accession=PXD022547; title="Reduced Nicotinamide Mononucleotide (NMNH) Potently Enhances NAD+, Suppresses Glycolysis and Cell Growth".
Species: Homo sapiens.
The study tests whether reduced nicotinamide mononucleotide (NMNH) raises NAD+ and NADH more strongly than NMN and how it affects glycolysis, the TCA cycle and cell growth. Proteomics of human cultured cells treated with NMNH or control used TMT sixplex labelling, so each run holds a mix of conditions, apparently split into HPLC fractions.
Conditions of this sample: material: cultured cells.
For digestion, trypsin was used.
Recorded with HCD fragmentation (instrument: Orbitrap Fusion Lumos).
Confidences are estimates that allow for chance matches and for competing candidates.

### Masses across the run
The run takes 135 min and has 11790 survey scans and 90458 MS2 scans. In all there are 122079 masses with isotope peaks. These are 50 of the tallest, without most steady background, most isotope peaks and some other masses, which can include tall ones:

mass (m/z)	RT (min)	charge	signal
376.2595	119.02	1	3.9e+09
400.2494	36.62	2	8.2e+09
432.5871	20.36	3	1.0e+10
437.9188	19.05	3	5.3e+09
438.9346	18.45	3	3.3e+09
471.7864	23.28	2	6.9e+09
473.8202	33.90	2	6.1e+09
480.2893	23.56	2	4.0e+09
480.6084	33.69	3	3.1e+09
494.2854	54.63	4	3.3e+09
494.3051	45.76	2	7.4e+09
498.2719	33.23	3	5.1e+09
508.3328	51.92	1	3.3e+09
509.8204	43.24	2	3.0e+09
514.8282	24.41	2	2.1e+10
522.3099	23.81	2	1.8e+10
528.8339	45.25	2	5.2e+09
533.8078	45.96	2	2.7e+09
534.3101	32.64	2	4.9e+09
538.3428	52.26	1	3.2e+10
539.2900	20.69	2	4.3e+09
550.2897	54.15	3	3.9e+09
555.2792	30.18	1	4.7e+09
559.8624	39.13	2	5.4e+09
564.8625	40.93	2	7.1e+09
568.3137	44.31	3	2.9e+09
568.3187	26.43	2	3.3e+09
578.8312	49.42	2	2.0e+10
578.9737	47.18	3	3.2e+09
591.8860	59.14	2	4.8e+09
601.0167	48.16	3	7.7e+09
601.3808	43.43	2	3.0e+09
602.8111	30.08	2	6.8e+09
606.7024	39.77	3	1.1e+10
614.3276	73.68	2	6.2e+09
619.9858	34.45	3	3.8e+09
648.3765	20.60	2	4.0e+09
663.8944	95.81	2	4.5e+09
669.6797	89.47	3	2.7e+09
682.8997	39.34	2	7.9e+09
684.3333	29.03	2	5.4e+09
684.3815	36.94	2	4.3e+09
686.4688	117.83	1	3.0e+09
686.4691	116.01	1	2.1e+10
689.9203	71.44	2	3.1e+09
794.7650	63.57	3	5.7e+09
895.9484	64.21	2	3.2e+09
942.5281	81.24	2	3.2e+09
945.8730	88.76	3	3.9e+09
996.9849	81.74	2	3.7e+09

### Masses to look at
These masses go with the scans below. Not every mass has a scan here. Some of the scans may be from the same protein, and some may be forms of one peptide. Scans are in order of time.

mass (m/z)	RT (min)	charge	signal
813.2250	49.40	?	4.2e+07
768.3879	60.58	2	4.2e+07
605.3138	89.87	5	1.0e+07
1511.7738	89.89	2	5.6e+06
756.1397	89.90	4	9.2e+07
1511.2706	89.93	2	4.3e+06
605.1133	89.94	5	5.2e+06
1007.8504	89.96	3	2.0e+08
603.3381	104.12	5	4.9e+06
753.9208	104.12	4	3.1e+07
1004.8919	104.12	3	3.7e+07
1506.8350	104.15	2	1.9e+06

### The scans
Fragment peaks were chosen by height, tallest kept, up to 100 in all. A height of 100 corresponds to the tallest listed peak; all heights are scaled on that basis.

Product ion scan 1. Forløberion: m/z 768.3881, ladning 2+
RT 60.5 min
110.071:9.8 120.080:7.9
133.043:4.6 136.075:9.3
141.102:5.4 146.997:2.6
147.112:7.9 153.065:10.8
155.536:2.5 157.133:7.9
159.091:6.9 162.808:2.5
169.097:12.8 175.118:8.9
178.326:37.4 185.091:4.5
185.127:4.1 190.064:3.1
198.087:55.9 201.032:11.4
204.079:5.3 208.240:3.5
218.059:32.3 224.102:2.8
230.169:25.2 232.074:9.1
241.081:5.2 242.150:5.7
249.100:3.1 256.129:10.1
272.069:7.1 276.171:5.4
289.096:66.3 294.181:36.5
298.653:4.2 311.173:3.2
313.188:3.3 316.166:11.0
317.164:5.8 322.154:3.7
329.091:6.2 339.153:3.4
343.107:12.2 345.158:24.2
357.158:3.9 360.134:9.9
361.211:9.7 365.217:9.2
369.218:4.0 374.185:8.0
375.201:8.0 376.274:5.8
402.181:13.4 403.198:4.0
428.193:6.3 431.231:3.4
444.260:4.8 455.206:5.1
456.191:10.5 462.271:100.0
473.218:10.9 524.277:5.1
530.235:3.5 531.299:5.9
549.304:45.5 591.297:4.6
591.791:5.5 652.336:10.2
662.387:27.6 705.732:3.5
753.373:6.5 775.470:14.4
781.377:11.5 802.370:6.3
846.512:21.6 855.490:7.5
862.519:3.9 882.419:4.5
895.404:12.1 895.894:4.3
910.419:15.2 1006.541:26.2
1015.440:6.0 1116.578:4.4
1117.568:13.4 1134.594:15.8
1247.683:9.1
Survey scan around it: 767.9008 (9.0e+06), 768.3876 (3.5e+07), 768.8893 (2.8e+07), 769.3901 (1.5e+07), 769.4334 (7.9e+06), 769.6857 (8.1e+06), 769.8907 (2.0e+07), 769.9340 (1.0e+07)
Interpreted peaks: no ion series assigned
Candidates: none found

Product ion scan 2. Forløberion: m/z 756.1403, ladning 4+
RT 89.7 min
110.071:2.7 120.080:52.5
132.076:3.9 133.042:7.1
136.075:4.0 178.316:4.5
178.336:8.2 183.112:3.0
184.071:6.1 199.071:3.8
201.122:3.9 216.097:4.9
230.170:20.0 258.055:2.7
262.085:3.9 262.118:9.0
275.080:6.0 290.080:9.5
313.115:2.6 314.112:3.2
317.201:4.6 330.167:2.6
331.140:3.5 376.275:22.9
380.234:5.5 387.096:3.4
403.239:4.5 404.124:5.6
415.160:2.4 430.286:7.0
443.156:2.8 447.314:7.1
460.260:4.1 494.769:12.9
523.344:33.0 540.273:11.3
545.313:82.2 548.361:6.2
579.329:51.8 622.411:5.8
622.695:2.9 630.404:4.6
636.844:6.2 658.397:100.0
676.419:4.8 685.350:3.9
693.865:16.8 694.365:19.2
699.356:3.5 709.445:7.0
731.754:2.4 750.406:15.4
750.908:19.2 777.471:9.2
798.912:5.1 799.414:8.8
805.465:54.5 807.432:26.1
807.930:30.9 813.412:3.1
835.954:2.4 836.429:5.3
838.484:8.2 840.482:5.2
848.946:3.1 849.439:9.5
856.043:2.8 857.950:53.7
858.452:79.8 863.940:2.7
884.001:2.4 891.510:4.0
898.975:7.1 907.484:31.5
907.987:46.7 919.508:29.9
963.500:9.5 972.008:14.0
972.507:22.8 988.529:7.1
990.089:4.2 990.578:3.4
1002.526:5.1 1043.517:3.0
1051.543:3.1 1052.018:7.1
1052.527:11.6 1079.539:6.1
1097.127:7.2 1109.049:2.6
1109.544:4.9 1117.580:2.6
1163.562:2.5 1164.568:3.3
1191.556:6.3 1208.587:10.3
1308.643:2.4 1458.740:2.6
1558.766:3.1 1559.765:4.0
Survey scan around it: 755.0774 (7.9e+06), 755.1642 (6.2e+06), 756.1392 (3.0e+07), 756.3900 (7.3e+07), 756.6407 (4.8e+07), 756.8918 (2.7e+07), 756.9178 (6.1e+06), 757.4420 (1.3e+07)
Interpreted peaks:
| m/z | ion |
|---|---|
| 658.397 | b4 |
| 545.313 | b3 |
| 858.452 | y12^2+i |
| 805.465 | b5 |
| 857.950 | y12^2 |
| 120.080 | imm. F |
| 579.329 | y7^2 |
| 907.987 | y13^2+i |
| 523.344 | y2 |
| 907.484 | y13^2 |
| 807.930 | y11^2+i |
| 919.508 | b6 |
| 807.432 | y11^2 |
| 376.275 | y1 |
| 972.507 | y14^2+i |
| 230.170 | whole tag |
| 694.365 | y9^2+i |
| 750.908 | y10^2+i |
| 693.865 | y9^2 |
| 750.406 | y10^2 |
| 972.008 | y14^2 |
| 1052.527 | y15^2+i |
| 1208.587 | b8 |
| 849.439 | y12-NH3^2 |
| 290.080 | internal C[+57.0215]E |
| 963.500 | y14-NH3^2 |
| 777.471 | a5 |
| 262.118 | internal FN |
| 799.414 | y11-NH3^2+i |
| 838.484 | y5 |
| 898.975 | y13-NH3^2 |
| 1052.018 | y15^2 |
| 133.042 | imm. C(cam) |
| 430.286 | b2 |
| 709.445 | y4 |
| 1191.556 | b8-NH3 |
| 636.844 | y8^2 |
| 1079.539 | b7 |
| 275.080 | internal NC[+57.0215] |
| 622.411 | y3 |
| 404.124 | internal NC[+57.0215]E |
| 798.912 | y11-NH3^2 |
| 1109.544 | y16^2+i |
| 216.097 | internal TN |
| 317.201 | b1 |
| 630.404 | a4 |
| 136.075 | imm. Y |
| 891.510 | a6 |
| 262.085 | internal C[+57.0215]E-CO |
| 685.350 | y9-NH3^2 |
| 201.122 | internal VT |
| 848.946 | y12-H2O^2 |
| 1051.543 | a7 |
| 1043.517 | y15-NH3^2 |
| 183.112 | internal VT-H2O |
| 330.167 | internal EVT |
| 1109.049 | y16^2 |
Candidates: {"[+229.1629]-SLDLFNC[+57.0215]EVTNLNDYRESVFK[+229.1629]": "99%"}

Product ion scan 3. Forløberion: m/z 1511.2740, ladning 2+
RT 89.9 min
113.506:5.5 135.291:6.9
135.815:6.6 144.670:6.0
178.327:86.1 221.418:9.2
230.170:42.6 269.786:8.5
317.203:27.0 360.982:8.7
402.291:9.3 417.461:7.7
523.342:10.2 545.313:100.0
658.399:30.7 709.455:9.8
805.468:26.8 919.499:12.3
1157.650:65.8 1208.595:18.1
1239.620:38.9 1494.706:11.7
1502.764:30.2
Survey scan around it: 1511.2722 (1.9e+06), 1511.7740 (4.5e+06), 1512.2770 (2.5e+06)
Same neutral mass as scan 2, in a different charge state and at about the same time. Shared peaks include scan 2's b1, b3, b4, b5, b6, b8, y2 and y4.
Interpreted peaks:
| m/z | ion |
|---|---|
| 545.313 | b3 |
| 1157.650 | y7 |
| 230.170 | whole tag |
| 658.399 | b4 |
| 1502.764 | precursor-NH3^2 |
| 317.203 | b1 |
| 805.468 | b5 |
| 1208.595 | b8 |
| 919.499 | b6 |
| 523.342 | y2 |
| 709.455 | y4 |
| 402.291 | a2 |
Candidates: {"[+229.1629]-SLDLFNC[+57.0215]EVTNLNDYRESVFK[+229.1629]": "90%"}

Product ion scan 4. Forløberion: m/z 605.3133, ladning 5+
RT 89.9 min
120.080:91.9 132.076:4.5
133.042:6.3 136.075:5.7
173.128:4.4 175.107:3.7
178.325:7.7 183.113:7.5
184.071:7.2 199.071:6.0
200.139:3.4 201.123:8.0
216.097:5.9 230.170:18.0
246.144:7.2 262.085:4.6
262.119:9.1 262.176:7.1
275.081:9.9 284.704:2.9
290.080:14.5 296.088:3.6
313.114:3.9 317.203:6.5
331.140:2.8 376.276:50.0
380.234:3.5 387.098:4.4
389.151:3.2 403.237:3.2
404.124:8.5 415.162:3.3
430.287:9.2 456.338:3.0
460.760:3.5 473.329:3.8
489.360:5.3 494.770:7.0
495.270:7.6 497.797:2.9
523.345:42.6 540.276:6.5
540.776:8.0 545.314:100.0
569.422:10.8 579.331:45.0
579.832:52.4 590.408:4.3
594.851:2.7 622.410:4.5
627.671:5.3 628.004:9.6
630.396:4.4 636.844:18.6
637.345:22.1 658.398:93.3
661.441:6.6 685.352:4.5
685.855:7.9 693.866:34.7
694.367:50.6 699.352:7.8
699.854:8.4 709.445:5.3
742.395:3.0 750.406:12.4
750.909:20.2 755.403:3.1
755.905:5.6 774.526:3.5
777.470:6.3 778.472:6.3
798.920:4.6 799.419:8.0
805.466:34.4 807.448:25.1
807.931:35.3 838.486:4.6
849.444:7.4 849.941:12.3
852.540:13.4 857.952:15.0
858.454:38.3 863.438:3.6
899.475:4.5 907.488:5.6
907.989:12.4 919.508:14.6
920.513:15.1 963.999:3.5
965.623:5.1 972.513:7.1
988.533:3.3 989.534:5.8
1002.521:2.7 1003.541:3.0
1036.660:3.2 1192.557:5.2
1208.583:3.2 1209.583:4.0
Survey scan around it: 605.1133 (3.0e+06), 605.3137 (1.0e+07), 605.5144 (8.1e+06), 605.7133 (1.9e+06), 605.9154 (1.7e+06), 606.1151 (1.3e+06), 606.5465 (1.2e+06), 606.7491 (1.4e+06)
Interpreted peaks:
| m/z | ion |
|---|---|
| 545.314 | b3 |
| 658.398 | b4 |
| 120.080 | imm. F |
| 579.832 | y7^2+i |
| 694.367 | y9^2+i |
| 376.276 | y1 |
| 579.331 | y7^2 |
| 523.345 | y2 |
| 858.454 | y12^2+i |
| 693.866 | y9^2 |
| 805.466 | b5 |
| 637.345 | y8^2+i |
| 750.909 | y10^2+i |
| 636.844 | y8^2 |
| 230.170 | whole tag |
| 920.513 | b6+i |
| 857.952 | y12^2 |
| 919.508 | b6 |
| 290.080 | internal C[+57.0215]E |
| 907.989 | y13^2+i |
| 750.406 | y10^2 |
| 849.941 | y12-NH3^2+i |
| 275.081 | internal NC[+57.0215] |
| 430.287 | b2 |
| 262.119 | internal FN |
| 404.124 | internal NC[+57.0215]E |
| 799.419 | y11-NH3^2+i |
| 201.123 | internal VT |
| 685.855 | y9-NH3^2+i |
| 183.113 | internal VT-H2O |
| 849.444 | y12-NH3^2 |
| 262.176 | y2^2 |
| 317.203 | b1 |
| 778.472 | a5+i |
| 777.470 | a5 |
| 133.042 | imm. C(cam) |
| 216.097 | internal TN |
| 136.075 | imm. Y |
| 907.488 | y13^2 |
| 709.445 | y4 |
| 798.920 | y11-NH3^2 |
| 838.486 | y5 |
| 262.085 | internal C[+57.0215]E-CO |
| 685.352 | y9-NH3^2 |
| 622.410 | y3 |
| 173.128 | internal VT-CO |
| 1209.583 | b8+i |
| 389.151 | internal C[+57.0215]EV |
| 1208.583 | b8 |
| 497.797 | y6^2 |
Candidates: {"[+229.1629]-SLDLFNC[+57.0215]EVTNLNDYRESVFK[+229.1629] with an M+1 precursor": "99%"}

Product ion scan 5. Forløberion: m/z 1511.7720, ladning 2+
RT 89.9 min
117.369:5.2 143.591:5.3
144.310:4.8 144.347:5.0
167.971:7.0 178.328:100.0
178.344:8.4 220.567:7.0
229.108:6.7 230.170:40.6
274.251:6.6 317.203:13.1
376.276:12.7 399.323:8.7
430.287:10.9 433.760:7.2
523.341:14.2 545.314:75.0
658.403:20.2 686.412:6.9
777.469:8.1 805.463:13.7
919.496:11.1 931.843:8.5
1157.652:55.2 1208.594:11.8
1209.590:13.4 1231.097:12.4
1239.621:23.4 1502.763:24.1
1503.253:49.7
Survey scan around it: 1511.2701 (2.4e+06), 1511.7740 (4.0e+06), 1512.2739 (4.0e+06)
Interpreted peaks:
| m/z | ion |
|---|---|
| 545.314 | b3 |
| 1157.652 | y7 |
| 1503.253 | precursor-NH3^2+i |
| 230.170 | whole tag |
| 1502.763 | precursor-NH3^2 |
| 658.403 | b4 |
| 523.341 | y2 |
| 805.463 | b5 |
| 1209.590 | b8+i |
| 317.203 | b1 |
| 376.276 | y1 |
| 1208.594 | b8 |
| 919.496 | b6 |
| 430.287 | b2 |
| 777.469 | a5 |
Candidates: {"[+229.1629]-SLDLFNC[+57.0215]EVTNLNDYRESVFK[+229.1629] with an M+1 precursor": "98%"}

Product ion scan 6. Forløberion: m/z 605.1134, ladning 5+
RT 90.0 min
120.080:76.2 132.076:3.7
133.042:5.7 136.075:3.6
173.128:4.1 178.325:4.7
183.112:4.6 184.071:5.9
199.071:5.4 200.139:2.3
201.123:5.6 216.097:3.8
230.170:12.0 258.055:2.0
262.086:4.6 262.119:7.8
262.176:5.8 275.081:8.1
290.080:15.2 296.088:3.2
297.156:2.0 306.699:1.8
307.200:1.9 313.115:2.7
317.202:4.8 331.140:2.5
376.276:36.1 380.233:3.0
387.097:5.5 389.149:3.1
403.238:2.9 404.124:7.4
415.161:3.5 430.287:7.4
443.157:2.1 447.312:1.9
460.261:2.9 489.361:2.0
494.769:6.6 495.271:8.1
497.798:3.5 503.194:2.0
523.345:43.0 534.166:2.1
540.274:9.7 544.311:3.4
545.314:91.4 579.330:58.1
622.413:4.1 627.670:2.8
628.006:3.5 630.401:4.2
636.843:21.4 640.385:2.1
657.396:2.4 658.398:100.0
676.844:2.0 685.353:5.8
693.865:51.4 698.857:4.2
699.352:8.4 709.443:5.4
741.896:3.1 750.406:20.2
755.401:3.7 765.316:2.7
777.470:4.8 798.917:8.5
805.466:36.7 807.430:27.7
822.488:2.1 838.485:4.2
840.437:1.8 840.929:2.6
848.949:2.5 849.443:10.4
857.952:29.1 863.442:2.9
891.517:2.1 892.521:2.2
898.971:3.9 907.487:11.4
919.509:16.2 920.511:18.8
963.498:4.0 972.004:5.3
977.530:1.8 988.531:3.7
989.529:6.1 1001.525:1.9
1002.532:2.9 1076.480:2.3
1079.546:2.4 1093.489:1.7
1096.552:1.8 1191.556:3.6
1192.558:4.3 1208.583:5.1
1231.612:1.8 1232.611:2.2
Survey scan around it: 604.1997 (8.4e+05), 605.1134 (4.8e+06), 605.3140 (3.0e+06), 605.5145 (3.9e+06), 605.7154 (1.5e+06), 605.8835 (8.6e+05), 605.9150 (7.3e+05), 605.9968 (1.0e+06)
The same neutral mass as scan 2, in a different charge state and at about the same time. Shared peaks include that scan's y7^2, y8^2, y9^2, y10^2, y11^2, y12^2, y13^2 and y14^2.
Interpreted peaks:
| m/z | ion |
|---|---|
| 658.398 | b4 |
| 545.314 | b3 |
| 120.080 | imm. F |
| 579.330 | y7^2 |
| 693.865 | y9^2 |
| 523.345 | y2 |
| 805.466 | b5 |
| 376.276 | y1 |
| 857.952 | y12^2 |
| 807.430 | y11^2 |
| 636.843 | y8^2 |
| 750.406 | y10^2 |
| 920.511 | b6+i |
| 919.509 | b6 |
| 290.080 | internal C[+57.0215]E |
| 230.170 | whole tag |
| 907.487 | y13^2 |
| 849.443 | y12-NH3^2 |
| 798.917 | y11-NH3^2 |
| 275.081 | internal NC[+57.0215] |
| 262.119 | internal FN |
| 430.287 | b2 |
| 404.124 | internal NC[+57.0215]E |
| 262.176 | y2^2 |
| 685.353 | y9-NH3^2 |
| 133.042 | imm. C(cam) |
| 201.123 | internal VT |
| 709.443 | y4 |
| 972.004 | y14^2 |
| 1208.583 | b8 |
| 317.202 | b1 |
| 777.470 | a5 |
| 183.112 | internal VT-H2O |
| 262.086 | internal C[+57.0215]E-CO |
| 1192.558 | b8-NH3+i |
| 838.485 | y5 |
| 630.401 | a4 |
| 173.128 | internal VT-CO |
| 622.413 | y3 |
| 963.498 | y14-NH3^2 |
| 898.971 | y13-NH3^2 |
| 216.097 | internal TN |
| 1191.556 | b8-NH3 |
| 136.075 | imm. Y |
| 497.798 | y6^2 |
| 389.149 | internal C[+57.0215]EV |
| 741.896 | y10-NH3^2 |
| 848.949 | y12-H2O^2 |
| 1079.546 | b7 |
| 892.521 | a6+i |
| 640.385 | b4-H2O |
| 891.517 | a6 |
| 503.194 | internal NC[+57.0215]EV |
Candidates: {"[+229.1629]-SLDLFNC[+57.0215]EVTNLNDYRESVFK[+229.1629]": "99%"}

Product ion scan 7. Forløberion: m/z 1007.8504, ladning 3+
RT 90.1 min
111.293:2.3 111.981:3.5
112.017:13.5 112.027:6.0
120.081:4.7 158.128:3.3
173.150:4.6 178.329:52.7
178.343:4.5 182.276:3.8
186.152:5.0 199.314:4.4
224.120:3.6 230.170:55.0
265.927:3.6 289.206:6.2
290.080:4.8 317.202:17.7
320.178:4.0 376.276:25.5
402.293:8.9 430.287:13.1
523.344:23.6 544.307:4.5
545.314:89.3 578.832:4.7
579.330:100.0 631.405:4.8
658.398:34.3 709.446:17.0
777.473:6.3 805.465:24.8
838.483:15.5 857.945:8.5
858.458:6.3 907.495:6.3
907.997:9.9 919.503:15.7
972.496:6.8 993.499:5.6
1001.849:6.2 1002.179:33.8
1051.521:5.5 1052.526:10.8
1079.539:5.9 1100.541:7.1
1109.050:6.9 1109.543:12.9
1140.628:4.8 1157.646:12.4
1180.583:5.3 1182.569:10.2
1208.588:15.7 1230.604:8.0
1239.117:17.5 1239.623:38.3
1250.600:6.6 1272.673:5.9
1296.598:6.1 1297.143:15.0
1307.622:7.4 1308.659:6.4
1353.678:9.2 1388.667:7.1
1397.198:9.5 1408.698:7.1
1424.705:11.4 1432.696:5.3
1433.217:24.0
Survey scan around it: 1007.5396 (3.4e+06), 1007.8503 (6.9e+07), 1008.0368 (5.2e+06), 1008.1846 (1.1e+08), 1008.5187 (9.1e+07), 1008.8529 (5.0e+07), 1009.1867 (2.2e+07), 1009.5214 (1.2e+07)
Same neutral mass as scan 6, in a different charge state and at about the same time. The peaks in common include that scan's b8, y1, y2, y4, y5, y7^2, y12^2 and y13^2.
Interpreted peaks:
| m/z | ion |
|---|---|
| 579.330 | y7^2 |
| 545.314 | b3 |
| 230.170 | whole tag |
| 1239.623 | y18^2+i |
| 658.398 | b4 |
| 1002.179 | precursor-NH3^3 |
| 376.276 | y1 |
| 805.465 | b5 |
| 523.344 | y2 |
| 317.202 | b1 |
| 1239.117 | y18^2 |
| 709.446 | y4 |
| 919.503 | b6 |
| 1208.588 | b8 |
| 838.483 | y5 |
| 430.287 | b2 |
| 1109.543 | y16^2+i |
| 1157.646 | y7 |
| 1182.569 | y17^2 |
| 907.997 | y13^2+i |
| 402.293 | a2 |
| 857.945 | y12^2 |
| 1230.604 | y18-NH3^2 |
| 1408.698 | b10 |
| 1100.541 | y16-NH3^2 |
| 1109.050 | y16^2 |
| 907.495 | y13^2 |
| 777.473 | a5 |
| 289.206 | a1 |
| 1001.849 | precursor-H2O^3 |
| 1079.539 | b7 |
| 1272.673 | y8 |
| 1180.583 | a8 |
| 1140.628 | y7-NH3 |
| 290.080 | internal C[+57.0215]E |
| 120.081 | imm. F |
Candidates: {"[+229.1629]-SLDLFNC[+57.0215]EVTNLNDYRESVFK[+229.1629]": "99%"}

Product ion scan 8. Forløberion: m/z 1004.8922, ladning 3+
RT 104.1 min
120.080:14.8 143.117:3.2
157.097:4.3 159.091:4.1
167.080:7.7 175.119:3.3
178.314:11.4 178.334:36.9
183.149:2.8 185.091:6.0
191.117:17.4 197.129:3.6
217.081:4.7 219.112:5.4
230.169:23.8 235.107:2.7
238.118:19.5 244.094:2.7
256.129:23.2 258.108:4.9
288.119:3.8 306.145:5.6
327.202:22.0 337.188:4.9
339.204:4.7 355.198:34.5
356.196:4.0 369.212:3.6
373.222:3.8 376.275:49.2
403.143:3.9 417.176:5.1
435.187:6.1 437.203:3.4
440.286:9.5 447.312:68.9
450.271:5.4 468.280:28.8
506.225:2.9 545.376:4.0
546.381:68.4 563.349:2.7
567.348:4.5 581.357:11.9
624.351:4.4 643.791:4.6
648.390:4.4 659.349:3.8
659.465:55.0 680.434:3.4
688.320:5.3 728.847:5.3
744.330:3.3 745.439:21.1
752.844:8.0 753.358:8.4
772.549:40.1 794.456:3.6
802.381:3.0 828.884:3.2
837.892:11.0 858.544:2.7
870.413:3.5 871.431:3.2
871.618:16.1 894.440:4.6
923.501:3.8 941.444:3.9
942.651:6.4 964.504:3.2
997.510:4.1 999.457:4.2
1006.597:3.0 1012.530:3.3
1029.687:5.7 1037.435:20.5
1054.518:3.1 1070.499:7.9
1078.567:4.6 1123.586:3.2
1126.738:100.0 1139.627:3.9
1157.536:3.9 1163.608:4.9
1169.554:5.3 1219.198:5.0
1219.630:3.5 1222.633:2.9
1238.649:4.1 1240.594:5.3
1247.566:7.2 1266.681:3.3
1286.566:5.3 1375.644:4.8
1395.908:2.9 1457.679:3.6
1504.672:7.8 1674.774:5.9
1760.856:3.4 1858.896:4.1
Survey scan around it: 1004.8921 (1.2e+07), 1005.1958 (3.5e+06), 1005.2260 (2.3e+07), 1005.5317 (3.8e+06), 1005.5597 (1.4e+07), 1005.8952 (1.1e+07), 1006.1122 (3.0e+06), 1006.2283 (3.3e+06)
Interpreted peaks:
| m/z | ion |
|---|---|
| 1126.738 | y9 |
| 447.312 | y2 |
| 546.381 | y3 |
| 659.465 | y4 |
| 376.275 | y1 |
| 772.549 | y5 |
| 355.198 | internal VPSA |
| 468.280 | internal PSAVL |
| 230.169 | whole tag |
| 256.129 | internal PSA |
| 1037.435 | b9 |
| 238.118 | internal PSA-H2O |
| 191.117 | a2 |
| 871.618 | y6 |
| 120.080 | imm. F |
| 837.892 | b15^2 |
| 752.844 | b13^2 |
| 1504.672 | b13 |
| 167.080 | internal PS-H2O |
| 1247.566 | b11 |
| 942.651 | y7 |
| 435.187 | b4 |
| 185.091 | internal PS |
| 1674.774 | b15 |
| 1029.687 | y8 |
| 306.145 | b3 |
| 219.112 | b2 |
| 688.320 | b12^2 |
| 417.176 | b4-H2O |
| 258.108 | internal QE |
| 217.081 | internal SE |
| 339.204 | internal PLQ |
| 894.440 | b16^2 |
| 157.097 | internal PS-CO |
| 403.143 | internal SEAD |
| 288.119 | internal SEA |
| 197.129 | internal VP |
| 744.330 | b13-NH3^2 |
| 828.884 | b15-H2O^2 |
| 506.225 | b5 |
| 1395.908 | y12 |
| 235.107 | internal FS |
Candidates: {"AFSEADMERPLQELGLVPSAVLIVAK[+229.1629]": "99%"}

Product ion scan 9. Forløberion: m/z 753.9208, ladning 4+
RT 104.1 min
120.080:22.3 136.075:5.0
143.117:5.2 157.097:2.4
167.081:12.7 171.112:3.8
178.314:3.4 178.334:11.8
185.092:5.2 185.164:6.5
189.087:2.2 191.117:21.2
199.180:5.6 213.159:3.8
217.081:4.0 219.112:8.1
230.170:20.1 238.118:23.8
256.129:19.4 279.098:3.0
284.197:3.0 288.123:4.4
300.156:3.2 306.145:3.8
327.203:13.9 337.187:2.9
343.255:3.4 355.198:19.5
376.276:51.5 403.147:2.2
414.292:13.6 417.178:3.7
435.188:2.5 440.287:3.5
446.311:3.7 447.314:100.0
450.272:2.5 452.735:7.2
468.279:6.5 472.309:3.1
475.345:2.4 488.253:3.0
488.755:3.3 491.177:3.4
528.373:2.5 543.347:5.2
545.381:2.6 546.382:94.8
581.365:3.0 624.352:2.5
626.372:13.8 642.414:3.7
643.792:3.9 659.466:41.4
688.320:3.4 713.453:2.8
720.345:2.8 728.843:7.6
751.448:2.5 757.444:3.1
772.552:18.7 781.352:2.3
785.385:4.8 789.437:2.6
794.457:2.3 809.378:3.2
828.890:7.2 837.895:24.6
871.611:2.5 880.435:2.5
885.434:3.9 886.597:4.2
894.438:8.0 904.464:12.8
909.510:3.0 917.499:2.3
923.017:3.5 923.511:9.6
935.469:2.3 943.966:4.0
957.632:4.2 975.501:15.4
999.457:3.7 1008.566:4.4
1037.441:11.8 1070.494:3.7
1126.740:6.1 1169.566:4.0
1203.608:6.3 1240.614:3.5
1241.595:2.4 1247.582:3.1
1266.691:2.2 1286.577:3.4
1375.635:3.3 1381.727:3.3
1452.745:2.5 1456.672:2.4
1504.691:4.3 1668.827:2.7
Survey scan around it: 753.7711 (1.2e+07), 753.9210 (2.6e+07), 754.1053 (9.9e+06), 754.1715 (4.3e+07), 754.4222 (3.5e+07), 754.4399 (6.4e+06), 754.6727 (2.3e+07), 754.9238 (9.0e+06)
The same neutral mass as scan 8, in a different charge state and at about the same time. The peaks in common include scan 8's b16^2, y1, y2, y3, y4, y5, y6 and y9.
Interpreted peaks:
| m/z | ion |
|---|---|
| 447.314 | y2 |
| 546.382 | y3 |
| 376.276 | y1 |
| 659.466 | y4 |
| 837.895 | b15^2 |
| 238.118 | internal PSA-H2O |
| 120.080 | imm. F |
| 191.117 | a2 |
| 230.170 | whole tag |
| 355.198 | internal VPSA |
| 256.129 | internal PSA |
| 772.552 | y5 |
| 167.081 | internal PS-H2O |
| 1037.441 | b9 |
| 219.112 | b2 |
| 894.438 | b16^2 |
| 828.890 | b15-H2O^2 |
| 185.164 | internal LV-CO |
| 468.279 | internal PSAVL |
| 1126.740 | y9 |
| 185.092 | internal PS |
| 143.117 | internal LG-CO |
| 1504.691 | b13 |
| 943.966 | b17^2 |
| 217.081 | internal SE |
| 885.434 | b16-H2O^2 |
| 306.145 | b3 |
| 171.112 | internal LG |
| 213.159 | internal LV |
| 417.178 | b4-H2O |
| 688.320 | b12^2 |
| 1375.635 | b12 |
| 809.378 | b14^2 |
| 300.156 | internal ELG |
| 1247.582 | b11 |
| 284.197 | internal LGL |
| 581.365 | internal PSAVLI |
| 435.188 | b4 |
| 871.611 | y6 |
| 528.373 | y3-H2O |
| 157.097 | internal PS-CO |
| 935.469 | b17-NH3^2 |
| 403.147 | internal SEAD |
| 189.087 | internal SE-CO |
Candidates: {"AFSEADMERPLQELGLVPSAVLIVAK[+229.1629]": "99%"}

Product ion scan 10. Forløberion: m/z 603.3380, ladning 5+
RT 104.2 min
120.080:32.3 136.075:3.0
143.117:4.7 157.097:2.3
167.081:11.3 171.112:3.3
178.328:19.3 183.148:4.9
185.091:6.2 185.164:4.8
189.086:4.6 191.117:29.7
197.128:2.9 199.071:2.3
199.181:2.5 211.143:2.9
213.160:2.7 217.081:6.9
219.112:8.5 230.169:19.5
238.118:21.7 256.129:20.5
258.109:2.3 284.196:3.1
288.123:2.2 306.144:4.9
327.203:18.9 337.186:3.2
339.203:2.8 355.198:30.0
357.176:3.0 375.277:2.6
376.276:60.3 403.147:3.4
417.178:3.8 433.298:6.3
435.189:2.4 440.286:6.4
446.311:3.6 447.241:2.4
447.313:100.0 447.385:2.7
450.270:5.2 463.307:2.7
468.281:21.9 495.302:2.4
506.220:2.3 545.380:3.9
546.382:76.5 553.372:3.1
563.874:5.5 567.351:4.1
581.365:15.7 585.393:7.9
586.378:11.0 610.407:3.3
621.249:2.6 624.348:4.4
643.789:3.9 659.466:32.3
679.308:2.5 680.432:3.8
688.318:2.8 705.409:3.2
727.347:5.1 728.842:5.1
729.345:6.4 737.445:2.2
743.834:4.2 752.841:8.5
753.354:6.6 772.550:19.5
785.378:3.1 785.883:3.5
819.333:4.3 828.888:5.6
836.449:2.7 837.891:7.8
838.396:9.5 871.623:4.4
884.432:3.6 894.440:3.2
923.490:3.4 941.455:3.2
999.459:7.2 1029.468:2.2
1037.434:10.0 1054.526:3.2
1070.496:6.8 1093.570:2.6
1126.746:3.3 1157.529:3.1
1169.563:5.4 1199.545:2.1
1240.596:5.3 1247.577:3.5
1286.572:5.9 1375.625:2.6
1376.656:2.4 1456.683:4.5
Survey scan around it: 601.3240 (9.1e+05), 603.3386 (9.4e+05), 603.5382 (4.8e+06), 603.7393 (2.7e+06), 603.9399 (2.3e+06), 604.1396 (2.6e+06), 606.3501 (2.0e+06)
The same neutral mass as scan 9, at another charge and at about the same time. The peaks in common include that scan's b16^2, y1, y2, y3, y4, y5, y6 and y9.
Interpreted peaks:
| m/z | ion |
|---|---|
| 447.313 | y2 |
| 546.382 | y3 |
| 376.276 | y1 |
| 120.080 | imm. F |
| 659.466 | y4 |
| 355.198 | internal VPSA |
| 191.117 | a2 |
| 468.281 | internal PSAVL |
| 238.118 | internal PSA-H2O |
| 256.129 | internal PSA |
| 772.550 | y5 |
| 230.169 | whole tag |
| 581.365 | internal PSAVLI |
| 167.081 | internal PS-H2O |
| 1037.434 | b9 |
| 838.396 | b15^2+i |
| 752.841 | b13^2 |
| 219.112 | b2 |
| 837.891 | b15^2 |
| 217.081 | internal SE |
| 185.091 | internal PS |
| 828.888 | b15-H2O^2 |
| 563.874 | y9^2 |
| 183.148 | internal PL-CO |
| 306.144 | b3 |
| 185.164 | internal LV-CO |
| 143.117 | internal LG-CO |
| 189.086 | internal SE-CO |
| 871.623 | y6 |
| 743.834 | b13-H2O^2 |
| 417.178 | b4-H2O |
| 1247.577 | b11 |
| 403.147 | internal SEAD |
| 171.112 | internal LG |
| 1126.746 | y9 |
| 894.440 | b16^2 |
| 284.196 | internal LGL |
| 197.128 | internal VP |
| 211.143 | internal PL |
| 339.203 | internal PLQ |
| 688.318 | b12^2 |
| 213.160 | internal LV |
| 621.249 | b6 |
| 1375.625 | b12 |
| 679.308 | b12-H2O^2 |
| 495.302 | internal RPLQ |
| 435.189 | b4 |
| 157.097 | internal PS-CO |
| 199.071 | internal SE-H2O |
| 506.220 | b5 |
| 258.109 | internal QE |
Candidates: {"AFSEADMERPLQELGLVPSAVLIVAK[+229.1629]": "99%"}

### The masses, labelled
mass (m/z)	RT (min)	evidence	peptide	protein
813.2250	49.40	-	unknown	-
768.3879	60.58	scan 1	unknown	-
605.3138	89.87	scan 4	[+229.1629]-SLDLFNC[+57.0215]EVTNLNDYRESVFK[+229.1629] with an M+1 precursor	ANP32B
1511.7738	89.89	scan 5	[+229.1629]-SLDLFNC[+57.0215]EVTNLNDYRESVFK[+229.1629] with an M+1 precursor	ANP32B
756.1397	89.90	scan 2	[+229.1629]-SLDLFNC[+57.0215]EVTNLNDYRESVFK[+229.1629]	ANP32B
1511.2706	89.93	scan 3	[+229.1629]-SLDLFNC[+57.0215]EVTNLNDYRESVFK[+229.1629]	ANP32B
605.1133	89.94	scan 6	[+229.1629]-SLDLFNC[+57.0215]EVTNLNDYRESVFK[+229.1629]	ANP32B
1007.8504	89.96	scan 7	[+229.1629]-SLDLFNC[+57.0215]EVTNLNDYRESVFK[+229.1629]	ANP32B
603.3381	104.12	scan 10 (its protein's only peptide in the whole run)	AFSEADMERPLQELGLVPSAVLIVAK[+229.1629]	UBXN1 (rests on one peptide)
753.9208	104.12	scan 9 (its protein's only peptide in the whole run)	AFSEADMERPLQELGLVPSAVLIVAK[+229.1629]	UBXN1 (rests on one peptide)
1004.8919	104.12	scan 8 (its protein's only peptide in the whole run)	AFSEADMERPLQELGLVPSAVLIVAK[+229.1629]	UBXN1 (rests on one peptide)
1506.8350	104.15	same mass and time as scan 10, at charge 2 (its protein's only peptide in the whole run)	AFSEADMERPLQELGLVPSAVLIVAK[+229.1629]	UBXN1 (rests on one peptide)